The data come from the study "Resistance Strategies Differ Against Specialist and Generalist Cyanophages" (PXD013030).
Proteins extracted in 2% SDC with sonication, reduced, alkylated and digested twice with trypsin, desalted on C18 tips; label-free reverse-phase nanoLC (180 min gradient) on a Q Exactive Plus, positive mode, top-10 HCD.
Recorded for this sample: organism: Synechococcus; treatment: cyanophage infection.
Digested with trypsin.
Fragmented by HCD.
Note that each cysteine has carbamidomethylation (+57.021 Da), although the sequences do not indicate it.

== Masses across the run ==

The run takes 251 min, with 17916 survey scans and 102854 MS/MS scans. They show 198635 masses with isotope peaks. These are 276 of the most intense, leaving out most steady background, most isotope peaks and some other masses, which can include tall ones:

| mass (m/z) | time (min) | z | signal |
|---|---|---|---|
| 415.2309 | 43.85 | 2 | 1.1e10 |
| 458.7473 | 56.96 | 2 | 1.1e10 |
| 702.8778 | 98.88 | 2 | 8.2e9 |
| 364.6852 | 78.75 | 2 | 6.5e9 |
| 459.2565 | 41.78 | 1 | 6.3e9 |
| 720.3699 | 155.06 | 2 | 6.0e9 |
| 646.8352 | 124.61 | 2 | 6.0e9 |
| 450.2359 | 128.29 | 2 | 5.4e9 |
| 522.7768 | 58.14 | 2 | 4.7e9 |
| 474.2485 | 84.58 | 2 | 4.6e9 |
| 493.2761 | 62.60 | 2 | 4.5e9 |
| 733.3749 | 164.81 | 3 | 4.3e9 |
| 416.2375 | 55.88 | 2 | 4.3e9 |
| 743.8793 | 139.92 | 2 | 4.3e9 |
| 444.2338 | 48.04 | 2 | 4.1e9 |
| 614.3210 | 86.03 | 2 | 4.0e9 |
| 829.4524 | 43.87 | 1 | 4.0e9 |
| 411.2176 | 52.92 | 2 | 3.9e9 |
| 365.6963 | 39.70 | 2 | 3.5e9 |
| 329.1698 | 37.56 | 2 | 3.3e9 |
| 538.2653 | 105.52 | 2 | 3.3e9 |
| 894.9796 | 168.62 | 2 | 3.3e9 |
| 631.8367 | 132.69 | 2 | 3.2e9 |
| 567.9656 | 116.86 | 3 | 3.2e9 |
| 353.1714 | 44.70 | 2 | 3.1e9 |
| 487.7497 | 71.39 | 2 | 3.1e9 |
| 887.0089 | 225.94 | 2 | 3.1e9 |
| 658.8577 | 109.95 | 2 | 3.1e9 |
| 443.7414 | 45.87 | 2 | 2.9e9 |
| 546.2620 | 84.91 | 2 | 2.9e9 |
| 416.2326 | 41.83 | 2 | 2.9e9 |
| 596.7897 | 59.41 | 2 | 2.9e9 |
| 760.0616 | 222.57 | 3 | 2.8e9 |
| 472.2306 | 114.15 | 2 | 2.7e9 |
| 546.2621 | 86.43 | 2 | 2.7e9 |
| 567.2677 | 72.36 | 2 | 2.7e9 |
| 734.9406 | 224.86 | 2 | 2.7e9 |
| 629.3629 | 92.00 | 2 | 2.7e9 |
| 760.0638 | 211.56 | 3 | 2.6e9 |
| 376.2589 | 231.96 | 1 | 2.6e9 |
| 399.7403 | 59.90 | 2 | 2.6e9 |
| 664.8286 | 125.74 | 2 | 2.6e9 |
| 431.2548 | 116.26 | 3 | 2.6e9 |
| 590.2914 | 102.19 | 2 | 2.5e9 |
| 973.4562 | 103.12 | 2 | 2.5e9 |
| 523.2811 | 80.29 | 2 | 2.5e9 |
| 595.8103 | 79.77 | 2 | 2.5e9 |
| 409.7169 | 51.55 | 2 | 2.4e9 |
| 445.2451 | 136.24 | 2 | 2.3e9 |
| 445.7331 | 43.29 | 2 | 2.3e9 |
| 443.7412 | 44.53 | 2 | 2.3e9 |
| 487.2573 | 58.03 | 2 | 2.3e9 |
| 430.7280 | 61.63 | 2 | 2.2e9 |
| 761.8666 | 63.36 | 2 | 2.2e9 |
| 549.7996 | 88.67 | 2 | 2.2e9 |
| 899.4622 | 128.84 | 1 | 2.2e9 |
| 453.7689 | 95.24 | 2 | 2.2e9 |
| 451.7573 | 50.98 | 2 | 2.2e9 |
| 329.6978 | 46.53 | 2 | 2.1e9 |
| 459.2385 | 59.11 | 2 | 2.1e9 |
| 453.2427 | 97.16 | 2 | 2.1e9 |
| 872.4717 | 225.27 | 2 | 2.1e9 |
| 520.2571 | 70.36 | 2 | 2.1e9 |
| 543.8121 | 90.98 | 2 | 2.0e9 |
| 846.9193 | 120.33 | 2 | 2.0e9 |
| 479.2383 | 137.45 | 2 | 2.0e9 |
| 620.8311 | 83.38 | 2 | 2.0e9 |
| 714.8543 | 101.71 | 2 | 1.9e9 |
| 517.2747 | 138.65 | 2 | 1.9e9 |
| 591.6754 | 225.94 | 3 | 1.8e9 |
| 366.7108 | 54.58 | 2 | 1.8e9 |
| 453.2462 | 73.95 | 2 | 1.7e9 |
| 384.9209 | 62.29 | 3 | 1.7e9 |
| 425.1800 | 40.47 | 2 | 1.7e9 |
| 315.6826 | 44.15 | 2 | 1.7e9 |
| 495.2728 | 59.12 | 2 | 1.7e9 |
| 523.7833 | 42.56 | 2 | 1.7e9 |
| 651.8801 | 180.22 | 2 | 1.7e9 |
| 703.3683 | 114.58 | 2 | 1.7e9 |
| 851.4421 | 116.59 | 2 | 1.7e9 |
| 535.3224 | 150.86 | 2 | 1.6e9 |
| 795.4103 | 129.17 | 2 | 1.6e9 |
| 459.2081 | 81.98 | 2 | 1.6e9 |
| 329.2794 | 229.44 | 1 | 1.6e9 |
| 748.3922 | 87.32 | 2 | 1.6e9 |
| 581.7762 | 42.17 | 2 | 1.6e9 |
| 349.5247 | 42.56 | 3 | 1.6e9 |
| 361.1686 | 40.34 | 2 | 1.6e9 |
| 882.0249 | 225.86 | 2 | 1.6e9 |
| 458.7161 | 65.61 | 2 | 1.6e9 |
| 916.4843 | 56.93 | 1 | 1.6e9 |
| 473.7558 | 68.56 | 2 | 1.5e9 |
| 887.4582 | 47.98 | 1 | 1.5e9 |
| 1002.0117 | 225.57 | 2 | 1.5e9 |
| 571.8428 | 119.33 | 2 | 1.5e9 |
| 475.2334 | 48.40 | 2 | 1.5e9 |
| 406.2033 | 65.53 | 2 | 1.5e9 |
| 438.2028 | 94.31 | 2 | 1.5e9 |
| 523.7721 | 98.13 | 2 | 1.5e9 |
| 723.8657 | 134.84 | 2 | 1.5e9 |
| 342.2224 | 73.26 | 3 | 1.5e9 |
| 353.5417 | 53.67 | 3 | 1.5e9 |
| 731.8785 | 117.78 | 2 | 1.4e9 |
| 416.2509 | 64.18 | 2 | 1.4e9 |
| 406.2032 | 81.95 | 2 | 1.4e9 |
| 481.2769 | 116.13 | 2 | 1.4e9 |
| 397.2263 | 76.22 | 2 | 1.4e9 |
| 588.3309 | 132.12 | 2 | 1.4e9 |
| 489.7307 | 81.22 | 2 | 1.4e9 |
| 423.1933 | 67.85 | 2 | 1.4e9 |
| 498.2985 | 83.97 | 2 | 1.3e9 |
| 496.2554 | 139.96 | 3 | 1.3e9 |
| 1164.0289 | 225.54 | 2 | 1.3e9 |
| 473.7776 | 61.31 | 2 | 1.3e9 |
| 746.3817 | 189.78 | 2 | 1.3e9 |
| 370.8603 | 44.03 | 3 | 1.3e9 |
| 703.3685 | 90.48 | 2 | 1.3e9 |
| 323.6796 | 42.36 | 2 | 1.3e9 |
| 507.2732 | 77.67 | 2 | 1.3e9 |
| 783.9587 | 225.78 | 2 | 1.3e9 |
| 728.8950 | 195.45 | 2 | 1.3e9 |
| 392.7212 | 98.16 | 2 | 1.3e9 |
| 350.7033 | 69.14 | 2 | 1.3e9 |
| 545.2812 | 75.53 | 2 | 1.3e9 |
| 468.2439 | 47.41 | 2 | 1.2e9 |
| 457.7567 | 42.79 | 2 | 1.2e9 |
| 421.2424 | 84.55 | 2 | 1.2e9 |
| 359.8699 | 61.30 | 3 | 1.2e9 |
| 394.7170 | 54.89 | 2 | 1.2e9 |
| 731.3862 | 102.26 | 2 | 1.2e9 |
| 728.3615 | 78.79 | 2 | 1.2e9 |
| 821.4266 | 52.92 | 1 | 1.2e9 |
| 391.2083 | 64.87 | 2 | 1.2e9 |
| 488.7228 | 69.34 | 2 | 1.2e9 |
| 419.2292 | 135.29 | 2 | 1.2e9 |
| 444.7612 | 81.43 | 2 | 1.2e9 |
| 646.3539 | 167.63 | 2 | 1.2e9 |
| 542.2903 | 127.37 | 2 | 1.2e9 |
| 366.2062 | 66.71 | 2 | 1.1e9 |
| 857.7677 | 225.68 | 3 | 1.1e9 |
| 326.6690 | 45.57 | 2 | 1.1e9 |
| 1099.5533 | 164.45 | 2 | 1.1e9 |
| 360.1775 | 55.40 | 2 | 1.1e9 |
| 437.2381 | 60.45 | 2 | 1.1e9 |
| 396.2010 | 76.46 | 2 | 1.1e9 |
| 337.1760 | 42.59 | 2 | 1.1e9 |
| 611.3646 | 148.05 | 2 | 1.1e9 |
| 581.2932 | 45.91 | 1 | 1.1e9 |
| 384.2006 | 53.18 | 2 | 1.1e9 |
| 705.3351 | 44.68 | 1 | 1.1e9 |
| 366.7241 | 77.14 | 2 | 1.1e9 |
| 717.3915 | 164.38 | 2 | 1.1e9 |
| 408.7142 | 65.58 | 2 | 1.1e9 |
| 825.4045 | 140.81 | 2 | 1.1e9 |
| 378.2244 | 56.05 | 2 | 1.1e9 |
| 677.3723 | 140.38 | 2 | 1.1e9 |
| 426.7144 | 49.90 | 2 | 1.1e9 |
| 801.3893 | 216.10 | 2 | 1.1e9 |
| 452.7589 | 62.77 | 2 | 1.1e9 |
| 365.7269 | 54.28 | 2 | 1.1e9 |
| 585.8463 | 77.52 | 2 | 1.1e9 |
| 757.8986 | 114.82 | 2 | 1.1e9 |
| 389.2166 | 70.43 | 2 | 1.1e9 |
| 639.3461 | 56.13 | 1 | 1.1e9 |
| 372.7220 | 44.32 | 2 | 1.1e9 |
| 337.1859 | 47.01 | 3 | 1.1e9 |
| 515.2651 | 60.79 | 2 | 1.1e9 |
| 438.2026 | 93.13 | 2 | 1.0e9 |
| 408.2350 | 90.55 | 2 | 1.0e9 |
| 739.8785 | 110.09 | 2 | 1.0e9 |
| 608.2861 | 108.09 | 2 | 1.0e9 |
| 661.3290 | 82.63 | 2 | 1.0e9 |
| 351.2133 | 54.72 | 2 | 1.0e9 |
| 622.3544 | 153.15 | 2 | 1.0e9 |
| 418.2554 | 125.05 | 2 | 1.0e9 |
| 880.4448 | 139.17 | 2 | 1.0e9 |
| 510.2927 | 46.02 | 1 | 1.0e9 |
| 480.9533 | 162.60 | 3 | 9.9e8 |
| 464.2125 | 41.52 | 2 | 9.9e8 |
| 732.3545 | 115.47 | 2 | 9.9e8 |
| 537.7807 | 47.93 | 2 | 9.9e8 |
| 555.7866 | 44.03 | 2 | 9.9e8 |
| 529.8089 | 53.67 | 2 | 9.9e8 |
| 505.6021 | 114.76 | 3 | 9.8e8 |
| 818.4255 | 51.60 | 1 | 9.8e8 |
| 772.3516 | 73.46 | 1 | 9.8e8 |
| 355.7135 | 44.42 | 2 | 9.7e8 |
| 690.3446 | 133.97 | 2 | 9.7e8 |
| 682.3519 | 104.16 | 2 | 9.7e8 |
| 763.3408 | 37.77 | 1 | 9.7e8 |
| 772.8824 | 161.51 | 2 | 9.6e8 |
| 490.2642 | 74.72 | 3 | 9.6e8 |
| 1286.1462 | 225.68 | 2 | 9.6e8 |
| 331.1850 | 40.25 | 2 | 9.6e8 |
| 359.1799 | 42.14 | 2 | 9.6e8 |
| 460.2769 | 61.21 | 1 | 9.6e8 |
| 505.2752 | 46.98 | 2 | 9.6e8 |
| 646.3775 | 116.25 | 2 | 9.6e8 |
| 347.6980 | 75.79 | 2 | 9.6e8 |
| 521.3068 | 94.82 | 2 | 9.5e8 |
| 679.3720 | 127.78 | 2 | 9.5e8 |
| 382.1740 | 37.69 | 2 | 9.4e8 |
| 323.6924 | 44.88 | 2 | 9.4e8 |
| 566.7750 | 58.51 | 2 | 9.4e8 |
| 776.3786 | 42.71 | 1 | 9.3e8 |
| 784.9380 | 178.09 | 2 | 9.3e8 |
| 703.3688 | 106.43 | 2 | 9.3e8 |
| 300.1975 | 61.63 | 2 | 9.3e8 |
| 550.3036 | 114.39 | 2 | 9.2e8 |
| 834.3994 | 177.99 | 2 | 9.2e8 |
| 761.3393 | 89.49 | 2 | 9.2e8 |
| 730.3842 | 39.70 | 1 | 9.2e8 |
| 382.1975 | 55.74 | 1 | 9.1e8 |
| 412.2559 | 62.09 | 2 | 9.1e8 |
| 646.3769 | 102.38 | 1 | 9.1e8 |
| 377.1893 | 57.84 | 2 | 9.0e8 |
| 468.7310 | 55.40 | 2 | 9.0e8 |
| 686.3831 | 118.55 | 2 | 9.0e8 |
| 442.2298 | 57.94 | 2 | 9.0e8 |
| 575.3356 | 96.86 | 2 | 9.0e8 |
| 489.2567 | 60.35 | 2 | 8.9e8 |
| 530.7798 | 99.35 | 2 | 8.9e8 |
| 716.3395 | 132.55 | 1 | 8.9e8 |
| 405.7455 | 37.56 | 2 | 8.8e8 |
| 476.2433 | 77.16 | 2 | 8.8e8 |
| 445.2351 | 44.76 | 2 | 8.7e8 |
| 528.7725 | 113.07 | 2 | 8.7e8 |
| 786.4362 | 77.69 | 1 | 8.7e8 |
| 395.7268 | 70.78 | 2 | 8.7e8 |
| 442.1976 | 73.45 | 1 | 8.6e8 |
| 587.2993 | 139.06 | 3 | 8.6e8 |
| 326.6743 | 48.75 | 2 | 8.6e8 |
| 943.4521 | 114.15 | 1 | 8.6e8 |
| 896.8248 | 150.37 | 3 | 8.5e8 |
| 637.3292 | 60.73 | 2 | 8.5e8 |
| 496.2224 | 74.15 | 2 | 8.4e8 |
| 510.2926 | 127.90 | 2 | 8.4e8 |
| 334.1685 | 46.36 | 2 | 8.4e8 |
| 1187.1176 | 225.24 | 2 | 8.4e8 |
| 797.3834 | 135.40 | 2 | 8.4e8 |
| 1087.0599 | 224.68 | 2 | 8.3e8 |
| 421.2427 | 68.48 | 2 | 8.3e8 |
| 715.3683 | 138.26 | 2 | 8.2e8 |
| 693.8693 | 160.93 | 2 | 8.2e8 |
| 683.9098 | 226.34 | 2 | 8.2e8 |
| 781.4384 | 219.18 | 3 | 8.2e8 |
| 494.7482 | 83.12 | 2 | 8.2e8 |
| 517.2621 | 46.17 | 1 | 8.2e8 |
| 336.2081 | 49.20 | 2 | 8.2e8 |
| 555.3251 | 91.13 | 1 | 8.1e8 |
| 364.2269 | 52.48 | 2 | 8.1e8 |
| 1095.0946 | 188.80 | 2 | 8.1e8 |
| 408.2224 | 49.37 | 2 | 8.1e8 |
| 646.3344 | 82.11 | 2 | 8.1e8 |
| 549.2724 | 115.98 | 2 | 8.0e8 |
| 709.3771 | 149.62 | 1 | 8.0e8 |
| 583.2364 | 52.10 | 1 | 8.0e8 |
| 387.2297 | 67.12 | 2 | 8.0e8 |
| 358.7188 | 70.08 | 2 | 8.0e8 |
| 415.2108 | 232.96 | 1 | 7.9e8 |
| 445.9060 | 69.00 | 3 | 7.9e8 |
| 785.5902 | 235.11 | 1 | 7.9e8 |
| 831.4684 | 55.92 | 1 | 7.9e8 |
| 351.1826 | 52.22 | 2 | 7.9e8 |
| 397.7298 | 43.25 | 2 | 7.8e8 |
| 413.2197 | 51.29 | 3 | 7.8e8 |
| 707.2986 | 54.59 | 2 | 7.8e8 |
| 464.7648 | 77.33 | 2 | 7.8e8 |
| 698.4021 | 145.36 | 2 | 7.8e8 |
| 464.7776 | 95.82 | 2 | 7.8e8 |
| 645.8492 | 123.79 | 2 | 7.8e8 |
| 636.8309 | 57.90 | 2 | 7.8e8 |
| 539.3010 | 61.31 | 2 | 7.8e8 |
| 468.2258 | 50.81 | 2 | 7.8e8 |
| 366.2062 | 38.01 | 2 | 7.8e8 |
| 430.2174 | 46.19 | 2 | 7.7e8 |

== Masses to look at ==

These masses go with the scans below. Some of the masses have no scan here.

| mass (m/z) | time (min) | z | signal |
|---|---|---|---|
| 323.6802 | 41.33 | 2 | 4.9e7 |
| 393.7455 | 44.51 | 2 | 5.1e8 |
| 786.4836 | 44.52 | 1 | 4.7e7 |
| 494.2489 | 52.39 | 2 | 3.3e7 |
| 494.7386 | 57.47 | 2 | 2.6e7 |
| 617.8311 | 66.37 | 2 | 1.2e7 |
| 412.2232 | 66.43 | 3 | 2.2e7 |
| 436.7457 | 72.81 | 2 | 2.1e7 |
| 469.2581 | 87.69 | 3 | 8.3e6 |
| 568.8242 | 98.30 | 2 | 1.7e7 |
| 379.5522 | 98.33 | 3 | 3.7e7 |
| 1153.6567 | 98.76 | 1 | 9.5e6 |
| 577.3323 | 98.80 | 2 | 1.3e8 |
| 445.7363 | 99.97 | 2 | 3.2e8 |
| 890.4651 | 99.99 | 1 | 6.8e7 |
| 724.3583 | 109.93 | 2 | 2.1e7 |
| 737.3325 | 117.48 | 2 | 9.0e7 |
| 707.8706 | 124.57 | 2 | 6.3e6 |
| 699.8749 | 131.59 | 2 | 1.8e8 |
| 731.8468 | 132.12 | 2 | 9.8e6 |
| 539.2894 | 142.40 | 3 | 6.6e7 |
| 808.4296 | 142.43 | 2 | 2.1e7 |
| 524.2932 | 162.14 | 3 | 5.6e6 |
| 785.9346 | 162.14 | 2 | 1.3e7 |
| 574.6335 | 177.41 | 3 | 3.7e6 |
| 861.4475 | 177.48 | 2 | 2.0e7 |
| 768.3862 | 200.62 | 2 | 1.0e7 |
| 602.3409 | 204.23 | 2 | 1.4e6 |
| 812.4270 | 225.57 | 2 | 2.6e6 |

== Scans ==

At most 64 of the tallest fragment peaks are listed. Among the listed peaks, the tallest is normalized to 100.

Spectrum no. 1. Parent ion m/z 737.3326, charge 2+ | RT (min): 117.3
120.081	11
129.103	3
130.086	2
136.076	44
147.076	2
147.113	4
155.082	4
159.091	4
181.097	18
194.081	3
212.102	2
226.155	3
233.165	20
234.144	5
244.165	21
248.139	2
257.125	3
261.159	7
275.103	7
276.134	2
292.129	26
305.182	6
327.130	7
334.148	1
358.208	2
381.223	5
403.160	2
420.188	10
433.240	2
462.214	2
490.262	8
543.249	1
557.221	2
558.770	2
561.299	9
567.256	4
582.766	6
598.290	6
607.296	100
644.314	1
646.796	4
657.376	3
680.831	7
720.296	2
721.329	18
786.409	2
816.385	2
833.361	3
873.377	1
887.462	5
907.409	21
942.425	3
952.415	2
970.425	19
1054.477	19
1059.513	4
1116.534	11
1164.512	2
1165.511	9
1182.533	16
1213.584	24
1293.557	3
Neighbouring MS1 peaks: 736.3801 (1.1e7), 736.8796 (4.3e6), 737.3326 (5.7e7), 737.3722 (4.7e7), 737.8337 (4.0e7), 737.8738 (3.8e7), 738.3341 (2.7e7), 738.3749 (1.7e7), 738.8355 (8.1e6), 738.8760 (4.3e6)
Interpretation: YQQFWCAGQASK
Est. probability: 0.99
Peak annotations:
- 147.113: y1
- 234.144: y2
- 305.182: y3
- 433.240: y4
- 490.262: y5
- 561.299: y6
- 721.329: y7
- 907.409: y8
- 1054.477: y9
- 1182.533: y10
- 292.129: b2
- 420.188: b3
- 567.256: b4
- 129.103: y1-H2O
- 130.086: y1-NH3
- 1165.511: y10-NH3
- 582.766: y10-H2O(2+)
- 1293.557: y11-NH3
- 646.796: y11-H2O(2+)
- 275.103: b2-NH3
- 403.160: b3-NH3
- 248.139: internal QF-CO
- 257.125: internal QQ
- 276.134: internal QF
- 462.214: internal QFW
- 120.081: imm(F)
- 136.076: imm(Y)
- 159.091: imm(W)
Probable second peptide in the scan: IFPGGDTEYLHPK (2+, m/z 737.37): y2 244.165, b2 261.159, y3 381.223, y5 657.376, y6 786.409, y7 887.462, y9 1059.513, y10 1116.534, y11 1213.584

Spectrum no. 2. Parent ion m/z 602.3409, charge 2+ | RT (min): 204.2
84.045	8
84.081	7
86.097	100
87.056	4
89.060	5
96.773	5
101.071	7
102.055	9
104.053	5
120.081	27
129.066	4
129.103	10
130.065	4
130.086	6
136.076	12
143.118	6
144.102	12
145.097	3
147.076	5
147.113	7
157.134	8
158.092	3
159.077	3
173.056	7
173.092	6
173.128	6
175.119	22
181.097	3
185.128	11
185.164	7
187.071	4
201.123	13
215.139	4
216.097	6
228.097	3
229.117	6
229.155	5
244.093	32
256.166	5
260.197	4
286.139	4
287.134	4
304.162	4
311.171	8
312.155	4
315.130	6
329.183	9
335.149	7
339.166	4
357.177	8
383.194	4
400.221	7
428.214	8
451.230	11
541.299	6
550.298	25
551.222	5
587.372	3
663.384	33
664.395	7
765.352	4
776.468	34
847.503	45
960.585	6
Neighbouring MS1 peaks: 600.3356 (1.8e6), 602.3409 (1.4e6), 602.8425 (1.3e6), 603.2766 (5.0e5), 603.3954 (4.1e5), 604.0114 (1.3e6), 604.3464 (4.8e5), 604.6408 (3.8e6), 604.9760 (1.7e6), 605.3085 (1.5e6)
Interpretation: no peptide assigned

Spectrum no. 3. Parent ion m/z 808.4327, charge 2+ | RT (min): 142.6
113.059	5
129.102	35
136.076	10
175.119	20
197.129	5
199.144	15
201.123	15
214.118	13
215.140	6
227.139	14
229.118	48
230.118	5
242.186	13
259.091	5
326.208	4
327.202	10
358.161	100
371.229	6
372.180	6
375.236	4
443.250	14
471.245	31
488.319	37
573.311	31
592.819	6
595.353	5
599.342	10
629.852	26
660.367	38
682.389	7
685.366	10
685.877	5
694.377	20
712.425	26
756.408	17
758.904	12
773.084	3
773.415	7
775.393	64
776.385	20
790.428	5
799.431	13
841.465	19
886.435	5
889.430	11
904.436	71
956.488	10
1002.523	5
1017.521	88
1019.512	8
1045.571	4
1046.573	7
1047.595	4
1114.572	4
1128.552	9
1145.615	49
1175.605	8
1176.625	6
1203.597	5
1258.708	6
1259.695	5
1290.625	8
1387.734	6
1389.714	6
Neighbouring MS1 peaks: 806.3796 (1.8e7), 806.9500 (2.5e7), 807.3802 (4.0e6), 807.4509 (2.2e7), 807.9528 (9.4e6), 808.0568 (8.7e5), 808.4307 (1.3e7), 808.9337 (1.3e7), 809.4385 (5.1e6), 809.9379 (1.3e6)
Interpretation: VEEIKLEN(deam)GDISLR
Est. probability: 0.99
Peak annotations:
- 175.119: y1
- 375.236: y3
- 488.319: y4
- 660.367: y6
- 775.393: y7
- 904.436: y8
- 1017.521: y9
- 1145.615: y10
- 573.311: y10(2+)
- 1258.708: y11
- 629.852: y11(2+)
- 1387.734: y12
- 694.377: y12(2+)
- 758.904: y13(2+)
- 229.118: b2
- 358.161: b3
- 471.245: b4
- 599.342: b5
- 712.425: b6
- 841.465: b7
- 956.488: b8
- 685.366: y12-H2O(2+)
- 201.123: a2
- 443.250: a4
- 799.431: prec-H2O(2+)
- 242.186: internal IK
- 259.091: internal EE
- 371.229: internal EIK
- 372.180: internal EEI

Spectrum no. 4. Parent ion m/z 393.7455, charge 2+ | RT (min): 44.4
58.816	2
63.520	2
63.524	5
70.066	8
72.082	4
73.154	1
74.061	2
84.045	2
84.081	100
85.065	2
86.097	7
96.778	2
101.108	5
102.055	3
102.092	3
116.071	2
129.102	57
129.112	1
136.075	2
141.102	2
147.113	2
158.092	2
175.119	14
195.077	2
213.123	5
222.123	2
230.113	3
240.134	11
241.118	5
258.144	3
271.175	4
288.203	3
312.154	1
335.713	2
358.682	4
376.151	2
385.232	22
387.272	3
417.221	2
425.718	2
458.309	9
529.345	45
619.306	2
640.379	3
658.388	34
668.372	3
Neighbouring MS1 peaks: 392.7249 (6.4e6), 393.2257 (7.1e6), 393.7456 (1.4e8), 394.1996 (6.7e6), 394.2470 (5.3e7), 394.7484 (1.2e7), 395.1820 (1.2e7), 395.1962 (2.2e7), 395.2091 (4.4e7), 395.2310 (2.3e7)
Interpretation: KEAAVLR
Est. probability: 0.99
Peak annotations:
- 175.119: y1
- 288.203: y2
- 387.272: y3
- 458.309: y4
- 529.345: y5
- 658.388: y6
- 258.144: b2
- 158.092: y1-NH3
- 271.175: y2-NH3
- 640.379: y6-H2O
- 240.134: b2-H2O
- 241.118: b2-NH3
- 312.154: b3-NH3
- 101.108: a1
- 385.232: prec-NH3(2+)
- 72.082: imm(V)
- 84.045: imm(E-H2O)
- 84.081: imm(K-NH3)
- 86.097: imm(L/I)
- 102.055: imm(E)
- 129.112: imm(R)

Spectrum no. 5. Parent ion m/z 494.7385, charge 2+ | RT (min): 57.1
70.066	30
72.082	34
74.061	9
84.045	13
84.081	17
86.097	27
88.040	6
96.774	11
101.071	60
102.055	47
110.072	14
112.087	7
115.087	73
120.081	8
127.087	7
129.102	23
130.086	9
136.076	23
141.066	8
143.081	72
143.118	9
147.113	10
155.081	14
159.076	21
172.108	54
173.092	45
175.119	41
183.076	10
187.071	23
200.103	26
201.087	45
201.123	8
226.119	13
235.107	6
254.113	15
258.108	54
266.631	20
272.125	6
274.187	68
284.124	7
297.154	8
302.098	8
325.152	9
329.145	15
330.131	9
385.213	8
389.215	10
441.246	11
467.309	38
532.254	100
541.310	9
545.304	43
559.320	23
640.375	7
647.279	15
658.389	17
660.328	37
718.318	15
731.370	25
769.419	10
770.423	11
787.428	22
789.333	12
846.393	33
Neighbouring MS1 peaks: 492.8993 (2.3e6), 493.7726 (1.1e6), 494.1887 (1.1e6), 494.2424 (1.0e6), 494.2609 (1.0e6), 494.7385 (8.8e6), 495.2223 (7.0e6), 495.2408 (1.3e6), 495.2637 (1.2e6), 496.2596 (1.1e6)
Interpretation: AADAN(deam)GVDVR
Est. probability: 0.99
Peak annotations:
- 175.119: y1
- 274.187: y2
- 389.215: y3
- 545.304: y5
- 660.328: y6
- 731.370: y7
- 846.393: y8
- 143.081: b2
- 258.108: b3
- 329.145: b4
- 115.087: a2
- 272.125: internal N(deam)GV
- 302.098: internal DAN(deam)
- 72.082: imm(V)
- 88.040: imm(D)
- 112.087: imm(R-NH3)

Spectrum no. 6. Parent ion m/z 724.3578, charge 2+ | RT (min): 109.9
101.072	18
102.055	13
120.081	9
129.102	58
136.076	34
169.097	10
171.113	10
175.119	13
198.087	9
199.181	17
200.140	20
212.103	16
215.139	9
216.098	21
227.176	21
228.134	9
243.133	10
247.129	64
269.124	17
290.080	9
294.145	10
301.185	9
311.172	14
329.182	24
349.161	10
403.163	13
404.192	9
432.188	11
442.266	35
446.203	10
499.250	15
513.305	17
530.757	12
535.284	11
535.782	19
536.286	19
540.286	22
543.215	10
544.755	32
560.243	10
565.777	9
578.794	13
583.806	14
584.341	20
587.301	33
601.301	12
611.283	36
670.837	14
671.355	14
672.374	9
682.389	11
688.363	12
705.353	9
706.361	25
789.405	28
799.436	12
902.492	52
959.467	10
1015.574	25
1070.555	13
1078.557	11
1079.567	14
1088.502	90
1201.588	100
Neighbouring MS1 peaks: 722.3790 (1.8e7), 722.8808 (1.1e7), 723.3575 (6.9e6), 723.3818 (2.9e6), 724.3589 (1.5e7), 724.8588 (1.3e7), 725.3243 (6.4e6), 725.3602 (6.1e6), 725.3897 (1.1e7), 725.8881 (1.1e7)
Interpretation: AKIEAAGGTCEIID
Est. probability: 0.90
Peak annotations:
- 247.129: y2
- 200.140: b2
- 442.266: b4
- 513.305: b5
- 584.341: b6
- 799.436: b9
- 959.467: b10
- 1088.502: b11
- 544.755: b11(2+)
- 1201.588: b12
- 601.301: b12(2+)
- 198.087: internal GGT-H2O
- 216.098: internal GGT
- 403.163: internal CEI
- 102.055: imm(E)

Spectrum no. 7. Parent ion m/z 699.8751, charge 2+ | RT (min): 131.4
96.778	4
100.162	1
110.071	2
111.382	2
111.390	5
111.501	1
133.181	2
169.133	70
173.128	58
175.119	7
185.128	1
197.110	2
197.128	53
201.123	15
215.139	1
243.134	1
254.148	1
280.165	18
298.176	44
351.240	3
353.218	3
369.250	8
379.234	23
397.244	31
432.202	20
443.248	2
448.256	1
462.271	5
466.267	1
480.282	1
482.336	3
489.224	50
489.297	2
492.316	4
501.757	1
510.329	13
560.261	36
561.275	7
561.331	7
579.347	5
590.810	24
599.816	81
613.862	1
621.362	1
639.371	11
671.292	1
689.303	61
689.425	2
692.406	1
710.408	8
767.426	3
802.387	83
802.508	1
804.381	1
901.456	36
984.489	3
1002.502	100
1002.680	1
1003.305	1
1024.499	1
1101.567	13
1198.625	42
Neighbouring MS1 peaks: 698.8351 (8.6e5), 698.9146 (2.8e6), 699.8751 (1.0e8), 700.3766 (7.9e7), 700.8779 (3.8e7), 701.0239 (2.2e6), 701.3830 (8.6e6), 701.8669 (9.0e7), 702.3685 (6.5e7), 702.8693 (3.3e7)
Interpretation: SIPVTVLEAGPCR
Est. probability: 0.40
Not ruled out: SIPVTLVEAGPCR (prob. 0.35)
Peak annotations, taking the likeliest candidate:
- 175.119: y1
- 432.202: y3
- 489.224: y4
- 560.261: y5
- 689.303: y6
- 802.387: y7
- 901.456: y8
- 1002.502: y9
- 501.757: y9(2+)
- 1101.567: y10
- 1198.625: y11
- 599.816: y11(2+)
- 201.123: b2
- 298.176: b3
- 397.244: b4
- 671.292: y6-H2O
- 984.489: y9-H2O
- 590.810: y11-H2O(2+)
- 280.165: b3-H2O
- 379.234: b4-H2O
- 480.282: b5-H2O
- 579.347: b6-H2O
- 173.128: a2
- 369.250: a4
- 169.133: internal PV-CO
- 197.128: internal PV
- 215.139: internal LE-CO
- 243.134: internal LE
- 443.248: internal TVLE
- 510.329: internal PVTVL
- 639.371: internal PVTVLE

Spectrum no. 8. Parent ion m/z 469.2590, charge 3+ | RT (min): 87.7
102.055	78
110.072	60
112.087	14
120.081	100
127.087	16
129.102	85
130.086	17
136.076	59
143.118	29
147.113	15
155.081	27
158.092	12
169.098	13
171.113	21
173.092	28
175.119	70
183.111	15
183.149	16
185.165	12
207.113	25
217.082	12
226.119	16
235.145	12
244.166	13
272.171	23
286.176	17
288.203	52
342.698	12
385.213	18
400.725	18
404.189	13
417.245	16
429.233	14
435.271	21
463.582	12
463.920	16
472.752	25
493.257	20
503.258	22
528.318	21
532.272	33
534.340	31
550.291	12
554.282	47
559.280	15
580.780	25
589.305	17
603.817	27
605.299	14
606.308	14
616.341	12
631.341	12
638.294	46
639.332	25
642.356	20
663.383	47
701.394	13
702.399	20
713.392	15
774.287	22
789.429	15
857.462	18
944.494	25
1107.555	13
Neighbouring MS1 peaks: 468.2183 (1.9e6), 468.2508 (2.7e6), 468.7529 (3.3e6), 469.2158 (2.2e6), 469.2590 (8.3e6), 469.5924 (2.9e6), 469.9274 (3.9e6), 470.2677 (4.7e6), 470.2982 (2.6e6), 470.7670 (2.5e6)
Interpretation: KAVYSGHEVFLR
Est. probability: 0.99
Peak annotations:
- 175.119: y1
- 288.203: y2
- 435.271: y3
- 534.340: y4
- 663.383: y5
- 400.725: y6(2+)
- 857.462: y7
- 429.233: y7(2+)
- 944.494: y8
- 472.752: y8(2+)
- 1107.555: y9
- 554.282: y9(2+)
- 603.817: y10(2+)
- 639.332: y11(2+)
- 158.092: y1-NH3
- 183.111: b2-NH3
- 532.272: b5-NH3
- 463.582: prec-NH3(3+)
- 143.118: internal AV-CO
- 171.113: internal AV
- 102.055: imm(E)
- 110.072: imm(H)
- 112.087: imm(R-NH3)
- 120.081: imm(F)
- 136.076: imm(Y)
- 463.920: prec-NH3(3+) M+1

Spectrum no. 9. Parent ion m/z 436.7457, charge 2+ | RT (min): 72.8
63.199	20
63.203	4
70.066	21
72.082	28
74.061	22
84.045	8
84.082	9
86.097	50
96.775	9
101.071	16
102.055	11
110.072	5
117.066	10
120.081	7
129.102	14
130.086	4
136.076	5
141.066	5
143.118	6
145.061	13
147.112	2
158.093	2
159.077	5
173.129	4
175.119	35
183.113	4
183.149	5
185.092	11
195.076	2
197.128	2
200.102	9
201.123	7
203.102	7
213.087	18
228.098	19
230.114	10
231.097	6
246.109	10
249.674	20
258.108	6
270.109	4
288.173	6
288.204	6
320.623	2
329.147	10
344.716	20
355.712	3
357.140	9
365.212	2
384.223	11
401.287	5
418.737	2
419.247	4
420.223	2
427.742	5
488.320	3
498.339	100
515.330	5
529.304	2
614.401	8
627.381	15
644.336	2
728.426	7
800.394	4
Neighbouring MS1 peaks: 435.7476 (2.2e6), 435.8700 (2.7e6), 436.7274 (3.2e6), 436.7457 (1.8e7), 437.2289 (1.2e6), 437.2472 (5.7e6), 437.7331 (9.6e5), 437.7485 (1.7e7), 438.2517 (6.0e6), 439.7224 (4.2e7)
Interpretation: SGTEPLLR
Est. probability: 0.50
Not ruled out: SGTEPLIR (prob. 0.50)
Peak annotations, taking the likeliest candidate:
- 175.119: y1
- 288.204: y2
- 401.287: y3
- 498.339: y4
- 249.674: y4(2+)
- 627.381: y5
- 728.426: y6
- 145.061: b2
- 246.109: b3
- 158.093: y1-NH3
- 355.712: y6-H2O(2+)
- 384.223: y7-H2O(2+)
- 228.098: b3-H2O
- 357.140: b4-H2O
- 117.066: a2
- 427.742: prec-H2O(2+)
- 141.066: internal GT-H2O
- 159.077: internal GT
- 203.102: internal TE-CO
- 213.087: internal TE-H2O
- 231.097: internal TE
- 70.066: imm(P)
- 74.061: imm(T)
- 84.045: imm(E-H2O)
- 86.097: imm(L/I)
- 102.055: imm(E)

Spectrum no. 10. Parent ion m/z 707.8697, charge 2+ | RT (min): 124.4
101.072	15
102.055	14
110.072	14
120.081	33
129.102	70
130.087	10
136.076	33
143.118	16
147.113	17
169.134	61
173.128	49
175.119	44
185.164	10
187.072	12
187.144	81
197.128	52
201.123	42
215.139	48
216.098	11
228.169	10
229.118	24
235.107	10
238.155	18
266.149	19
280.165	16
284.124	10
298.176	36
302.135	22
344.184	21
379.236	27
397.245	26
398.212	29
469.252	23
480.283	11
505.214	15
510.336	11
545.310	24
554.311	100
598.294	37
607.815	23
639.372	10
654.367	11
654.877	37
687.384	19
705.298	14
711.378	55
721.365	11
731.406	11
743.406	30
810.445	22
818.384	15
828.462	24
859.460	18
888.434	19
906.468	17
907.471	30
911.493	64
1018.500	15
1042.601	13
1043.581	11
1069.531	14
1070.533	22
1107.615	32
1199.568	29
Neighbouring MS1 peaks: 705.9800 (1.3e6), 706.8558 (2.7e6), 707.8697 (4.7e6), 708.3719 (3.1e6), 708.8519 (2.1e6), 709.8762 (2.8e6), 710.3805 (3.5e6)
Interpretation: SIPVTLVEAGP(ox)CR
Est. probability: 0.65
Peak annotations:
- 175.119: y1
- 505.214: y4
- 705.298: y6
- 1018.500: y9
- 607.815: y11(2+)
- 201.123: b2
- 298.176: b3
- 397.245: b4
- 280.165: b3-H2O
- 379.236: b4-H2O
- 480.283: b5-H2O
- 173.128: a2
- 102.055: imm(E)

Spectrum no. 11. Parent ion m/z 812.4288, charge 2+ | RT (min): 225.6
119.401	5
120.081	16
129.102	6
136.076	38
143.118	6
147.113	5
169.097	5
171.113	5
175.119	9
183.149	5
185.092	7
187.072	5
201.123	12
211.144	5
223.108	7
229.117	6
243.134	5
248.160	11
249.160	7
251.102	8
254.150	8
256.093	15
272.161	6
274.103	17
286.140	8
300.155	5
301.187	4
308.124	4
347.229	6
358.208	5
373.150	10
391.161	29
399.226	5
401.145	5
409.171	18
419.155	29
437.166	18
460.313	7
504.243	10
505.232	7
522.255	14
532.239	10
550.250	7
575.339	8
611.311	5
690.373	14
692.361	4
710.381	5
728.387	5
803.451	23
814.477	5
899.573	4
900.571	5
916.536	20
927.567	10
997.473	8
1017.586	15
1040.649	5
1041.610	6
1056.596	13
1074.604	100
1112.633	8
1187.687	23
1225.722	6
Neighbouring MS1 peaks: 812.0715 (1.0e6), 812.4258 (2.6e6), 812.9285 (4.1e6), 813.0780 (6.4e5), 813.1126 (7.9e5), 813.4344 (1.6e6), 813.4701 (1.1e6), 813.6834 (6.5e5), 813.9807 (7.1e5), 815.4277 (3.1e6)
Interpretation: EGSYIGTLIDDLVTK
Est. probability: 0.99
Peak annotations:
- 147.113: y1
- 248.160: y2
- 347.229: y3
- 460.313: y4
- 575.339: y5
- 690.373: y6
- 803.451: y7
- 916.536: y8
- 1017.586: y9
- 1074.604: y10
- 1187.687: y11
- 187.072: b2
- 274.103: b3
- 437.166: b4
- 550.250: b5
- 129.102: y1-H2O
- 1056.596: y10-H2O
- 256.093: b3-H2O
- 419.155: b4-H2O
- 532.239: b5-H2O
- 409.171: a4
- 522.255: a5
- 143.118: internal IG-CO
- 171.113: internal IG
- 201.123: internal VT
- 223.108: internal SY-CO
- 229.117: internal ID
- 251.102: internal SY
- 254.150: internal IGT-H2O
- 272.161: internal IGT
- 308.124: internal GSY
- 136.076: imm(Y)

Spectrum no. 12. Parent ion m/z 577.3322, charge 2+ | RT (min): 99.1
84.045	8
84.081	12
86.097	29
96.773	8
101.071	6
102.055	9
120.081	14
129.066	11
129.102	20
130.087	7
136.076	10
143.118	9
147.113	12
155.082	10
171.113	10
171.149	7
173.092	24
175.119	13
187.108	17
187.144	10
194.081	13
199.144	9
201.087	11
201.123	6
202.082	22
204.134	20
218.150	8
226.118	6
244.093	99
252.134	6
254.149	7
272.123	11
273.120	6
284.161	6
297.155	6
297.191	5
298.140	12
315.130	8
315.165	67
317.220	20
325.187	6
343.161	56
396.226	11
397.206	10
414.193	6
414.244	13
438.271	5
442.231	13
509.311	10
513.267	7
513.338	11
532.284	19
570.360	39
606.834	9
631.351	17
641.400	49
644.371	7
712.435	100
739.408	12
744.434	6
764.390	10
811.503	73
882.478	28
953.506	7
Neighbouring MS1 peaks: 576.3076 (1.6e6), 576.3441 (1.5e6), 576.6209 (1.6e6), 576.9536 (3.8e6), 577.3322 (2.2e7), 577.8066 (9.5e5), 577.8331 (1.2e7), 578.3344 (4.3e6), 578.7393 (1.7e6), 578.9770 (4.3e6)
Interpretation: AGDVVAAGPVLGK
Est. probability: 0.99
Peak annotations:
- 147.113: y1
- 204.134: y2
- 317.220: y3
- 513.338: y5
- 570.360: y6
- 641.400: y7
- 712.435: y8
- 811.503: y9
- 129.066: b2
- 244.093: b3
- 343.161: b4
- 442.231: b5
- 513.267: b6
- 129.102: y1-H2O
- 130.087: y1-NH3
- 187.108: y2-NH3
- 101.071: a2
- 315.165: a4
- 143.118: internal VA-CO
- 155.082: internal GP
- 171.113: internal VA
- 171.149: internal VV-CO
- 199.144: internal VV
- 226.118: internal AGP
- 254.149: internal GPV
- 272.123: internal GDV
- 297.155: internal AAGP
- 325.187: internal AGPV
- 84.081: imm(K-NH3)
- 86.097: imm(L/I)

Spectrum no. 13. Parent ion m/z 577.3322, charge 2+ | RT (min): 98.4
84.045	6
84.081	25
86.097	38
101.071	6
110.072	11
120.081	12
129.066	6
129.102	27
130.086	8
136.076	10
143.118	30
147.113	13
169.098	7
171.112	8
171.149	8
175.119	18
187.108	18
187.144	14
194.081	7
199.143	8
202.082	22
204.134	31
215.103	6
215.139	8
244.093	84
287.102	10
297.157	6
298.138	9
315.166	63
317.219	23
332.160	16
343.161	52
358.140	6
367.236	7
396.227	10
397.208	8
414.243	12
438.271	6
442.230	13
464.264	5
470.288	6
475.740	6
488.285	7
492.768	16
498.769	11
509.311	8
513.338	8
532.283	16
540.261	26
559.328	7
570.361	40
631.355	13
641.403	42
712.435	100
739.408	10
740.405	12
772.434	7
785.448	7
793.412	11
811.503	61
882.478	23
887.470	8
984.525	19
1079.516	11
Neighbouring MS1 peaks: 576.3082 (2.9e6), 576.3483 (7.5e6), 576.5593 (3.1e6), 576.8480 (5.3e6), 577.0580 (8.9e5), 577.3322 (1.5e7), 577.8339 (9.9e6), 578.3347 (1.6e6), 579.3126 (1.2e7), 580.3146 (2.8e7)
The same precursor as scan 12. Recurring here: scan 12's y1, y2, y3, y5, y6, y7, y8 and y9.
Interpretation: AGDVVAAGPVLGK
Est. probability: 0.99
Peak annotations:
- 147.113: y1
- 204.134: y2
- 317.219: y3
- 513.338: y5
- 570.361: y6
- 641.403: y7
- 712.435: y8
- 811.503: y9
- 129.066: b2
- 244.093: b3
- 343.161: b4
- 442.230: b5
- 129.102: y1-H2O
- 130.086: y1-NH3
- 187.108: y2-NH3
- 101.071: a2
- 315.166: a4
- 143.118: internal VA-CO
- 171.112: internal VA
- 171.149: internal VV-CO
- 199.143: internal VV
- 215.103: internal DV
- 297.157: internal AAGP
- 367.236: internal GPVL
- 84.081: imm(K-NH3)
- 86.097: imm(L/I)

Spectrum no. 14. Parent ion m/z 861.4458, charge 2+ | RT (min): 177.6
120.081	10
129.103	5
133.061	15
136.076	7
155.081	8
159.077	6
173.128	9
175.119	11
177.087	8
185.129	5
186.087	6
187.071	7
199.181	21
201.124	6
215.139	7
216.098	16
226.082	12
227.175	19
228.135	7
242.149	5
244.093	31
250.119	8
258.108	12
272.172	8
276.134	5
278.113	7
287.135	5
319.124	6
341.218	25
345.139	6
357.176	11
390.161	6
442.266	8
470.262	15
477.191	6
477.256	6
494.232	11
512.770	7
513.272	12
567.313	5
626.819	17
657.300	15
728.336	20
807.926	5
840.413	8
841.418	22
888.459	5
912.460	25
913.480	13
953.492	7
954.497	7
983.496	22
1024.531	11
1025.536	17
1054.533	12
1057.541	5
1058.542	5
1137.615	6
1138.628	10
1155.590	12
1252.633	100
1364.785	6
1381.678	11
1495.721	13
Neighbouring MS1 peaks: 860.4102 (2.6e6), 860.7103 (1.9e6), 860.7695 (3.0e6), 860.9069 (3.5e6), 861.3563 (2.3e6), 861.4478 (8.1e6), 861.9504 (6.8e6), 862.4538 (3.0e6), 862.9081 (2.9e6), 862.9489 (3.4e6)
Interpretation: ILNEPTAAALAYGFDR
Est. probability: 0.99
Peak annotations:
- 175.119: y1
- 494.232: y4
- 657.300: y5
- 728.336: y6
- 841.418: y7
- 912.460: y8
- 983.496: y9
- 1054.533: y10
- 1155.590: y11
- 1252.633: y12
- 626.819: y12(2+)
- 1381.678: y13
- 1495.721: y14
- 227.175: b2
- 341.218: b3
- 470.262: b4
- 567.313: b5
- 199.181: a2
- 442.266: a4
- 185.129: internal AL
- 216.098: internal NE-CO
- 226.082: internal NE-H2O
- 228.135: internal LN
- 244.093: internal NE
- 357.176: internal LNE
- 120.081: imm(F)
- 136.076: imm(Y)

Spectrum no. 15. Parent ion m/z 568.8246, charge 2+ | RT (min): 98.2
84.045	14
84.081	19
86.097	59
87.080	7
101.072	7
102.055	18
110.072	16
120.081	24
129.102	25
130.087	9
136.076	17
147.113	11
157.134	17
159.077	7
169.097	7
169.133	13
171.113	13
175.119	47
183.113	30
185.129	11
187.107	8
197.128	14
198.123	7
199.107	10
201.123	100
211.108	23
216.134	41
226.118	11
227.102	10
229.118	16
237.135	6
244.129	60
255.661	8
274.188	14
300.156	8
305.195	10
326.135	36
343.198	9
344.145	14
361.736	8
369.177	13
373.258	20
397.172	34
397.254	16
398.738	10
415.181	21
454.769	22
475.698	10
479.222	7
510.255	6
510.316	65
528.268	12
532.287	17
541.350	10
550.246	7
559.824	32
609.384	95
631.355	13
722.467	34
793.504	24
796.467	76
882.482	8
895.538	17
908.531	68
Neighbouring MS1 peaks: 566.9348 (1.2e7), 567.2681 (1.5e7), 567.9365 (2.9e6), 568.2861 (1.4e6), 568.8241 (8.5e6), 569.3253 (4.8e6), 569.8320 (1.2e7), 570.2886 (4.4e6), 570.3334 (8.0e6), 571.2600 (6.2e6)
Interpretation: EVDAIVHVVR
Est. probability: 0.99
Peak annotations:
- 175.119: y1
- 274.188: y2
- 373.258: y3
- 510.316: y4
- 609.384: y5
- 305.195: y5(2+)
- 722.467: y6
- 361.736: y6(2+)
- 793.504: y7
- 397.254: y7(2+)
- 908.531: y8
- 454.769: y8(2+)
- 229.118: b2
- 344.145: b3
- 415.181: b4
- 528.268: b5
- 211.108: b2-H2O
- 326.135: b3-H2O
- 397.172: b4-H2O
- 510.255: b5-H2O
- 102.055: a1
- 201.123: a2
- 559.824: prec-H2O(2+)
- 157.134: internal AI-CO
- 185.129: internal AI
- 237.135: internal VH
- 300.156: internal DAI
- 84.045: imm(E-H2O)
- 86.097: imm(L/I)
- 110.072: imm(H)

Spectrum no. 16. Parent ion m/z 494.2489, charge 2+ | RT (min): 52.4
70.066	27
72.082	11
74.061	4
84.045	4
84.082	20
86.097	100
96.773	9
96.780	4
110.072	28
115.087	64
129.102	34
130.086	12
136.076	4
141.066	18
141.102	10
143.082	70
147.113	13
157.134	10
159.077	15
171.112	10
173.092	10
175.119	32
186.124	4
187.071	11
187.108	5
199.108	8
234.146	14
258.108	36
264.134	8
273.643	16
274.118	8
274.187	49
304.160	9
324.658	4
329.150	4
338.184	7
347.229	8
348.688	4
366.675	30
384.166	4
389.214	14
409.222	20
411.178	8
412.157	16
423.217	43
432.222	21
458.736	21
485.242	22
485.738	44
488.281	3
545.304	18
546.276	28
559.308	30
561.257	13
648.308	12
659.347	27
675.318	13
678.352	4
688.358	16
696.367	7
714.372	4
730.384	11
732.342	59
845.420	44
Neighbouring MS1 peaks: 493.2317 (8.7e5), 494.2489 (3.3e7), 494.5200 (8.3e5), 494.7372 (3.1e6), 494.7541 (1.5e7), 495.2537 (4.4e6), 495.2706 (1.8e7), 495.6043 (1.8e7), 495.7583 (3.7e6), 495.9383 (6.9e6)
Relative to scan 5, the neutral mass is about 0.98 Da lighter. Shared peaks include scan 5's b2, b3, b4, y1, y2, y3 and y5. Shifted by that mass: scan 5's y6 to 659.347, y7 to 730.384.
Interpretation: AADANGVDVR
Est. probability: 0.99
Peak annotations:
- 175.119: y1
- 274.187: y2
- 389.214: y3
- 488.281: y4
- 545.304: y5
- 659.347: y6
- 730.384: y7
- 143.082: b2
- 258.108: b3
- 329.150: b4
- 115.087: a2
- 485.242: prec-H2O(2+)
- 485.738: prec-NH3(2+)
- 159.077: internal AD-CO
- 187.071: internal AD
- 72.082: imm(V)

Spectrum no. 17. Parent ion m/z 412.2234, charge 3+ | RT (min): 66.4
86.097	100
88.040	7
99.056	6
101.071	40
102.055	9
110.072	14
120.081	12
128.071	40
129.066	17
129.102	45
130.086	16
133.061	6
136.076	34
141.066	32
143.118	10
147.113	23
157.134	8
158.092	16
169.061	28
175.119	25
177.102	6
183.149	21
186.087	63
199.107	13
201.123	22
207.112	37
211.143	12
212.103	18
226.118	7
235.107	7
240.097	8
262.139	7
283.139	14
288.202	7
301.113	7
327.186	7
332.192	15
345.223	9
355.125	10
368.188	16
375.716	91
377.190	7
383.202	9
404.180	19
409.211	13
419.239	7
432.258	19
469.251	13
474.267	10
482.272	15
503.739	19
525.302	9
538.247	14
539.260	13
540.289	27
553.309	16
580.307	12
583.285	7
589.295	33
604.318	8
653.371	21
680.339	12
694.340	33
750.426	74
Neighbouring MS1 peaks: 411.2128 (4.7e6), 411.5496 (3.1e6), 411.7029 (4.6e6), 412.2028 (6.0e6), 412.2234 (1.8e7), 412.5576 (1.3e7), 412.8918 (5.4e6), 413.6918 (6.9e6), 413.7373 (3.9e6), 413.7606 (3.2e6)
Interpretation: ANADLPLAHGQK
Est. probability: 0.99
Peak annotations:
- 147.113: y1
- 332.192: y3
- 469.251: y4
- 540.289: y5
- 653.371: y6
- 750.426: y7
- 375.716: y7(2+)
- 432.258: y8(2+)
- 186.087: b2
- 129.102: y1-H2O
- 130.086: y1-NH3
- 169.061: b2-NH3
- 240.097: b3-NH3
- 355.125: b4-NH3
- 158.092: a2
- 183.149: internal LP-CO
- 211.143: internal LP
- 301.113: internal NAD
- 419.239: internal PLAH
- 604.318: internal PLAHGQ
- 86.097: imm(L/I)
- 88.040: imm(D)
- 101.071: imm(Q)
- 110.072: imm(H)

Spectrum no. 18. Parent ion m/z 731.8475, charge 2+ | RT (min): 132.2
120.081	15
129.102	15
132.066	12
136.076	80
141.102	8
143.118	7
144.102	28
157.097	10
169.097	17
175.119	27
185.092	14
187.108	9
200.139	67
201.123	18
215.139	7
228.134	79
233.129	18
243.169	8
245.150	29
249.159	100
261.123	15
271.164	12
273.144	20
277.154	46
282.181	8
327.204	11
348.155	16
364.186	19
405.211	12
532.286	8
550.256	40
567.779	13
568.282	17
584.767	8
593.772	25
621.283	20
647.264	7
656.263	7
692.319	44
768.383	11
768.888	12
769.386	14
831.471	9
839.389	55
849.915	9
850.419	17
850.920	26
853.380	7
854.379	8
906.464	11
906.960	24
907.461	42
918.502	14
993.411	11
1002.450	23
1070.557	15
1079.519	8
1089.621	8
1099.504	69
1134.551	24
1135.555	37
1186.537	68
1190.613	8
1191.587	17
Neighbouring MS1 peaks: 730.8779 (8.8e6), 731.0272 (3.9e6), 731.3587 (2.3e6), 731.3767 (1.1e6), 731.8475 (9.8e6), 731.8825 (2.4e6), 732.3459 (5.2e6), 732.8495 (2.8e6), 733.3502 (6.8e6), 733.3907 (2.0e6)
Interpretation: YISPYFATDTER
Est. probability: 0.99
Peak annotations:
- 175.119: y1
- 405.211: y3
- 621.283: y5
- 692.319: y6
- 839.389: y7
- 1002.450: y8
- 1099.504: y9
- 550.256: y9(2+)
- 1186.537: y10
- 593.772: y10(2+)
- 277.154: b2
- 364.186: b3
- 584.767: y10-H2O(2+)
- 249.159: a2
- 157.097: internal SP-CO
- 185.092: internal SP
- 201.123: internal IS
- 233.129: internal PY-CO
- 261.123: internal PY
- 348.155: internal SPY
- 120.081: imm(F)
- 136.076: imm(Y)

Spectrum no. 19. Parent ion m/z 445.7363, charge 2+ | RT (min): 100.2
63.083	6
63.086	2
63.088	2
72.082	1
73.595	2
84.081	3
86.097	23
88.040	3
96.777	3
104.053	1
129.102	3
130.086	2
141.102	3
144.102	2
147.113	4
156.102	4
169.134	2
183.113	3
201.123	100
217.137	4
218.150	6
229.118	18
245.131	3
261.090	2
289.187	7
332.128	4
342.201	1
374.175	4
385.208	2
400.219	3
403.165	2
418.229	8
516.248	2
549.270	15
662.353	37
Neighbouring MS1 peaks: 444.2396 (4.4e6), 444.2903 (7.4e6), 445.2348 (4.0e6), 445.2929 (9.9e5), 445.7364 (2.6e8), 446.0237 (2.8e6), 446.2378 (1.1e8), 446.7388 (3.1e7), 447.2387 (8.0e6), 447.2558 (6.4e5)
Interpretation: DILMEAAK
Est. probability: 0.99
Peak annotations:
- 147.113: y1
- 218.150: y2
- 289.187: y3
- 418.229: y4
- 549.270: y5
- 662.353: y6
- 229.118: b2
- 342.201: b3
- 129.102: y1-H2O
- 130.086: y1-NH3
- 400.219: y4-H2O
- 88.040: a1
- 201.123: a2
- 217.137: internal LM-CO
- 245.131: internal LM
- 261.090: internal ME
- 332.128: internal MEA
- 374.175: internal LME
- 403.165: internal MEAA
- 84.081: imm(K-NH3)
- 86.097: imm(L/I)
- 104.053: imm(M)

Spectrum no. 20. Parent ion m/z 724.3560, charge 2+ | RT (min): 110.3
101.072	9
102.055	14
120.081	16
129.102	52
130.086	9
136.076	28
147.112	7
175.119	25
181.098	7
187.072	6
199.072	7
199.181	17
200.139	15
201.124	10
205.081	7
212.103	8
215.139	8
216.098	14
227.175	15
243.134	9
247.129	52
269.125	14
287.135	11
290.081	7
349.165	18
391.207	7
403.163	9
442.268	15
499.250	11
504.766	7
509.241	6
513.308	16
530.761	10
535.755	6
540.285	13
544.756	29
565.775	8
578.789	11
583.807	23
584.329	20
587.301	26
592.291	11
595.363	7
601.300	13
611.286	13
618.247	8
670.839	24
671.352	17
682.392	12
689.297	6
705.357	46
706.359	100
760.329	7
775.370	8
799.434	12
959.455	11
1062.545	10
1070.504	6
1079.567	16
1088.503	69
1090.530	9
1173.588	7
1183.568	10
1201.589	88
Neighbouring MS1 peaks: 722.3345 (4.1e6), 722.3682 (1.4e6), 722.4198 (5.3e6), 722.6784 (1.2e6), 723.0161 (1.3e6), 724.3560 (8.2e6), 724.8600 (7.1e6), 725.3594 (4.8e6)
Same precursor as scan 6 and at about the same time. Shared peaks include scan 6's b6, b9, b10, b11, b11(2+), b12, b12(2+) and y2.
Interpretation: AKIEAAGGTCEIID
Est. probability: 0.80
Peak annotations:
- 247.129: y2
- 200.139: b2
- 442.268: b4
- 513.308: b5
- 584.329: b6
- 799.434: b9
- 959.455: b10
- 1088.503: b11
- 544.756: b11(2+)
- 1201.589: b12
- 601.300: b12(2+)
- 391.207: b9-H2O(2+)
- 1070.504: b11-H2O
- 535.755: b11-H2O(2+)
- 1183.568: b12-H2O
- 592.291: b12-H2O(2+)
- 1173.588: a12
- 216.098: internal GGT
- 287.135: internal AGGT
- 403.163: internal CEI
- 102.055: imm(E)

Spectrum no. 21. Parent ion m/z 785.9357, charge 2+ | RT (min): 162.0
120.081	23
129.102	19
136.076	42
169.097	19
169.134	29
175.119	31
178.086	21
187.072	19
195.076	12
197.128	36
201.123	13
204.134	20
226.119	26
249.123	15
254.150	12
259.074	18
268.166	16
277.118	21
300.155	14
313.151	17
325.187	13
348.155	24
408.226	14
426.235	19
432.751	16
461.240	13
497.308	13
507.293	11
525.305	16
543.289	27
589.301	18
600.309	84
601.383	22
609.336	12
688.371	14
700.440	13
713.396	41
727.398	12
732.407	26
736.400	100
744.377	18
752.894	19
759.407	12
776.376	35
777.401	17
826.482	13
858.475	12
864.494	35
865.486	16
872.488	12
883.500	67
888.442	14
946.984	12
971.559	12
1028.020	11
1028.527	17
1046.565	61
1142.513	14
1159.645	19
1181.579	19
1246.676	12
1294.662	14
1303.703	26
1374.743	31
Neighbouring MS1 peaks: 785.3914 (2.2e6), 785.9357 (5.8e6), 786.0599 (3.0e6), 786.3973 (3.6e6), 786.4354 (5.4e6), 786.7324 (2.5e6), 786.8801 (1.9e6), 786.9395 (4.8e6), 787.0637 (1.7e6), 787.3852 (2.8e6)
Interpretation: VPAGSLYGLLGPNGAGK
Est. probability: 0.99
Peak annotations:
- 204.134: y2
- 543.289: y6
- 600.309: y7
- 713.396: y8
- 826.482: y9
- 883.500: y10
- 1046.565: y11
- 1159.645: y12
- 1246.676: y13
- 1303.703: y14
- 1374.743: y15
- 736.400: y16(2+)
- 197.128: b2
- 268.166: b3
- 325.187: b4
- 525.305: b6
- 688.371: b7
- 858.475: b9
- 971.559: b10
- 129.102: y1-H2O
- 727.398: y16-H2O(2+)
- 507.293: b6-H2O
- 169.134: a2
- 497.308: a6
- 169.097: internal PA
- 201.123: internal SL
- 226.119: internal PAG
- 313.151: internal PAGS
- 426.235: internal PAGSL
- 589.301: internal PAGSLY
- 136.076: imm(Y)

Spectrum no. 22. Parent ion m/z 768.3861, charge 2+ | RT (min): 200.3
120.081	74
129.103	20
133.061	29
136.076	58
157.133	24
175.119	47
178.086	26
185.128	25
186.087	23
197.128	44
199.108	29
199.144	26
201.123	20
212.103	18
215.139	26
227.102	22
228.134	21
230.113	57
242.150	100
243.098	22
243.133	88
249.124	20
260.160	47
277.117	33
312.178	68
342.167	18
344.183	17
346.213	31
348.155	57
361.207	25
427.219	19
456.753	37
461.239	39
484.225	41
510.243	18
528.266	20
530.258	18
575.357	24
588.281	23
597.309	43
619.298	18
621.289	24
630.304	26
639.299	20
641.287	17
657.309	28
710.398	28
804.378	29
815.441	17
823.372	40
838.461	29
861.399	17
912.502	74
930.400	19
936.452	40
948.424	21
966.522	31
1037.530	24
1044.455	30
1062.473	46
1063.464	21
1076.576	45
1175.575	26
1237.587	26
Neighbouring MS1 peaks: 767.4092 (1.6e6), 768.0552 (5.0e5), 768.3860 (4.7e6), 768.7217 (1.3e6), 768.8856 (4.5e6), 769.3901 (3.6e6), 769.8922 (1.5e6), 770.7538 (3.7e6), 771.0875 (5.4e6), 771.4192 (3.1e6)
Interpretation: TPTLDEFGSNLTQL
Est. probability: 0.99
Peak annotations:
- 260.160: y2
- 361.207: y3
- 199.108: b2
- 528.266: b5
- 657.309: b6
- 804.378: b7
- 861.399: b8
- 948.424: b9
- 1062.473: b10
- 242.150: y2-H2O
- 243.133: y2-NH3
- 344.183: y3-NH3
- 639.299: b6-H2O
- 1044.455: b10-H2O
- 427.219: internal PTLD
- 120.081: imm(F)

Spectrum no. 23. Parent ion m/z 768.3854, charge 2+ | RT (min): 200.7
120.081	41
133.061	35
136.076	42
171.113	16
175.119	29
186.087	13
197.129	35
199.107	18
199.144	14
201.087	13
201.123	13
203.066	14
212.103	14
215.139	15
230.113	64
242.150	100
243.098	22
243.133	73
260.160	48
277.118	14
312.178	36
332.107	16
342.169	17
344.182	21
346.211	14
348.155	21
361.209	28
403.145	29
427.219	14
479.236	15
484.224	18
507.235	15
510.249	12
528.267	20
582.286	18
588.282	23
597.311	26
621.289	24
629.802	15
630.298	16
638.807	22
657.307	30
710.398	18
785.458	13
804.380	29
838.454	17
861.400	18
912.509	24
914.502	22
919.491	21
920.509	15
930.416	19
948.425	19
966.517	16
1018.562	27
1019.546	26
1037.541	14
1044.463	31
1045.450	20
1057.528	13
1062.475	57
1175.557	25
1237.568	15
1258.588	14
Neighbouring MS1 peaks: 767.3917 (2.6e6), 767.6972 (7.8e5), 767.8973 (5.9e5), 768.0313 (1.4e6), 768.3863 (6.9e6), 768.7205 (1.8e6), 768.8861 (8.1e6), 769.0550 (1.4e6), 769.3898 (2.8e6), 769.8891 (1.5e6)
The same precursor as scan 22 and at about the same time. Shared peaks include that scan's b5, b6, b7, b8, b9, b10, y2 and y3.
Interpretation: TPTLDEFGSNLTQL
Est. probability: 0.95
Peak annotations:
- 260.160: y2
- 361.209: y3
- 199.107: b2
- 528.267: b5
- 657.307: b6
- 804.380: b7
- 861.400: b8
- 948.425: b9
- 1062.475: b10
- 1175.557: b11
- 242.150: y2-H2O
- 243.133: y2-NH3
- 344.182: y3-NH3
- 930.416: b9-H2O
- 1044.463: b10-H2O
- 1045.450: b10-NH3
- 1258.588: b12-H2O
- 171.113: a2
- 427.219: internal PTLD
- 120.081: imm(F)

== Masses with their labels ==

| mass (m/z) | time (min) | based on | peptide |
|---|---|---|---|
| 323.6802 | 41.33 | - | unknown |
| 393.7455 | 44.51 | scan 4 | KEAAVLR |
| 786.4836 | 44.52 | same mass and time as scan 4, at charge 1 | KEAAVLR |
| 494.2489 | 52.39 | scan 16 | AADANGVDVR |
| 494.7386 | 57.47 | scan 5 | AADAN(deam)GVDVR |
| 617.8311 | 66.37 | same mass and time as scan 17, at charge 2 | ANADLPLAHGQK |
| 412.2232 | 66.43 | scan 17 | ANADLPLAHGQK |
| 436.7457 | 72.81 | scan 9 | SGTEPLLR (I or L uncertain) |
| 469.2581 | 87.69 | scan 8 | KAVYSGHEVFLR |
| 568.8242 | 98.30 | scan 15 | EVDAIVHVVR |
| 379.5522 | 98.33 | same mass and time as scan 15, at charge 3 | EVDAIVHVVR |
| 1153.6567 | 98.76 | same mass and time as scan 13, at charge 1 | AGDVVAAGPVLGK |
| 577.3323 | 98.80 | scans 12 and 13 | AGDVVAAGPVLGK |
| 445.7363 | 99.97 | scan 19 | DILMEAAK |
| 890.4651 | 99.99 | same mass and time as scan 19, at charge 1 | DILMEAAK |
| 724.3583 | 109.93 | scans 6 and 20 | AKIEAAGGTCEIID |
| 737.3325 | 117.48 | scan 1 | YQQFWCAGQASK |
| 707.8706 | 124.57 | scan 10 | SIPVTLVEAGP(ox)CR (uncertain) |
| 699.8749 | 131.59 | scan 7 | SIPVTVLEAGPCR (only a guess) |
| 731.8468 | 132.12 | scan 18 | YISPYFATDTER |
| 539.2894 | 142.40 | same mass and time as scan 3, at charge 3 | VEEIKLEN(deam)GDISLR |
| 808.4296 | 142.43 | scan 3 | VEEIKLEN(deam)GDISLR |
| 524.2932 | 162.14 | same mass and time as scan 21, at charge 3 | VPAGSLYGLLGPNGAGK |
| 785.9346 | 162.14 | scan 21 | VPAGSLYGLLGPNGAGK |
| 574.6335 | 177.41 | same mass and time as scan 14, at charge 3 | ILNEPTAAALAYGFDR |
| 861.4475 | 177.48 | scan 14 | ILNEPTAAALAYGFDR |
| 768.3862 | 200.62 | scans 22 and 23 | TPTLDEFGSNLTQL |
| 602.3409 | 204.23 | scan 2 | unknown |
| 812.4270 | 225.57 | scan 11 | EGSYIGTLIDDLVTK |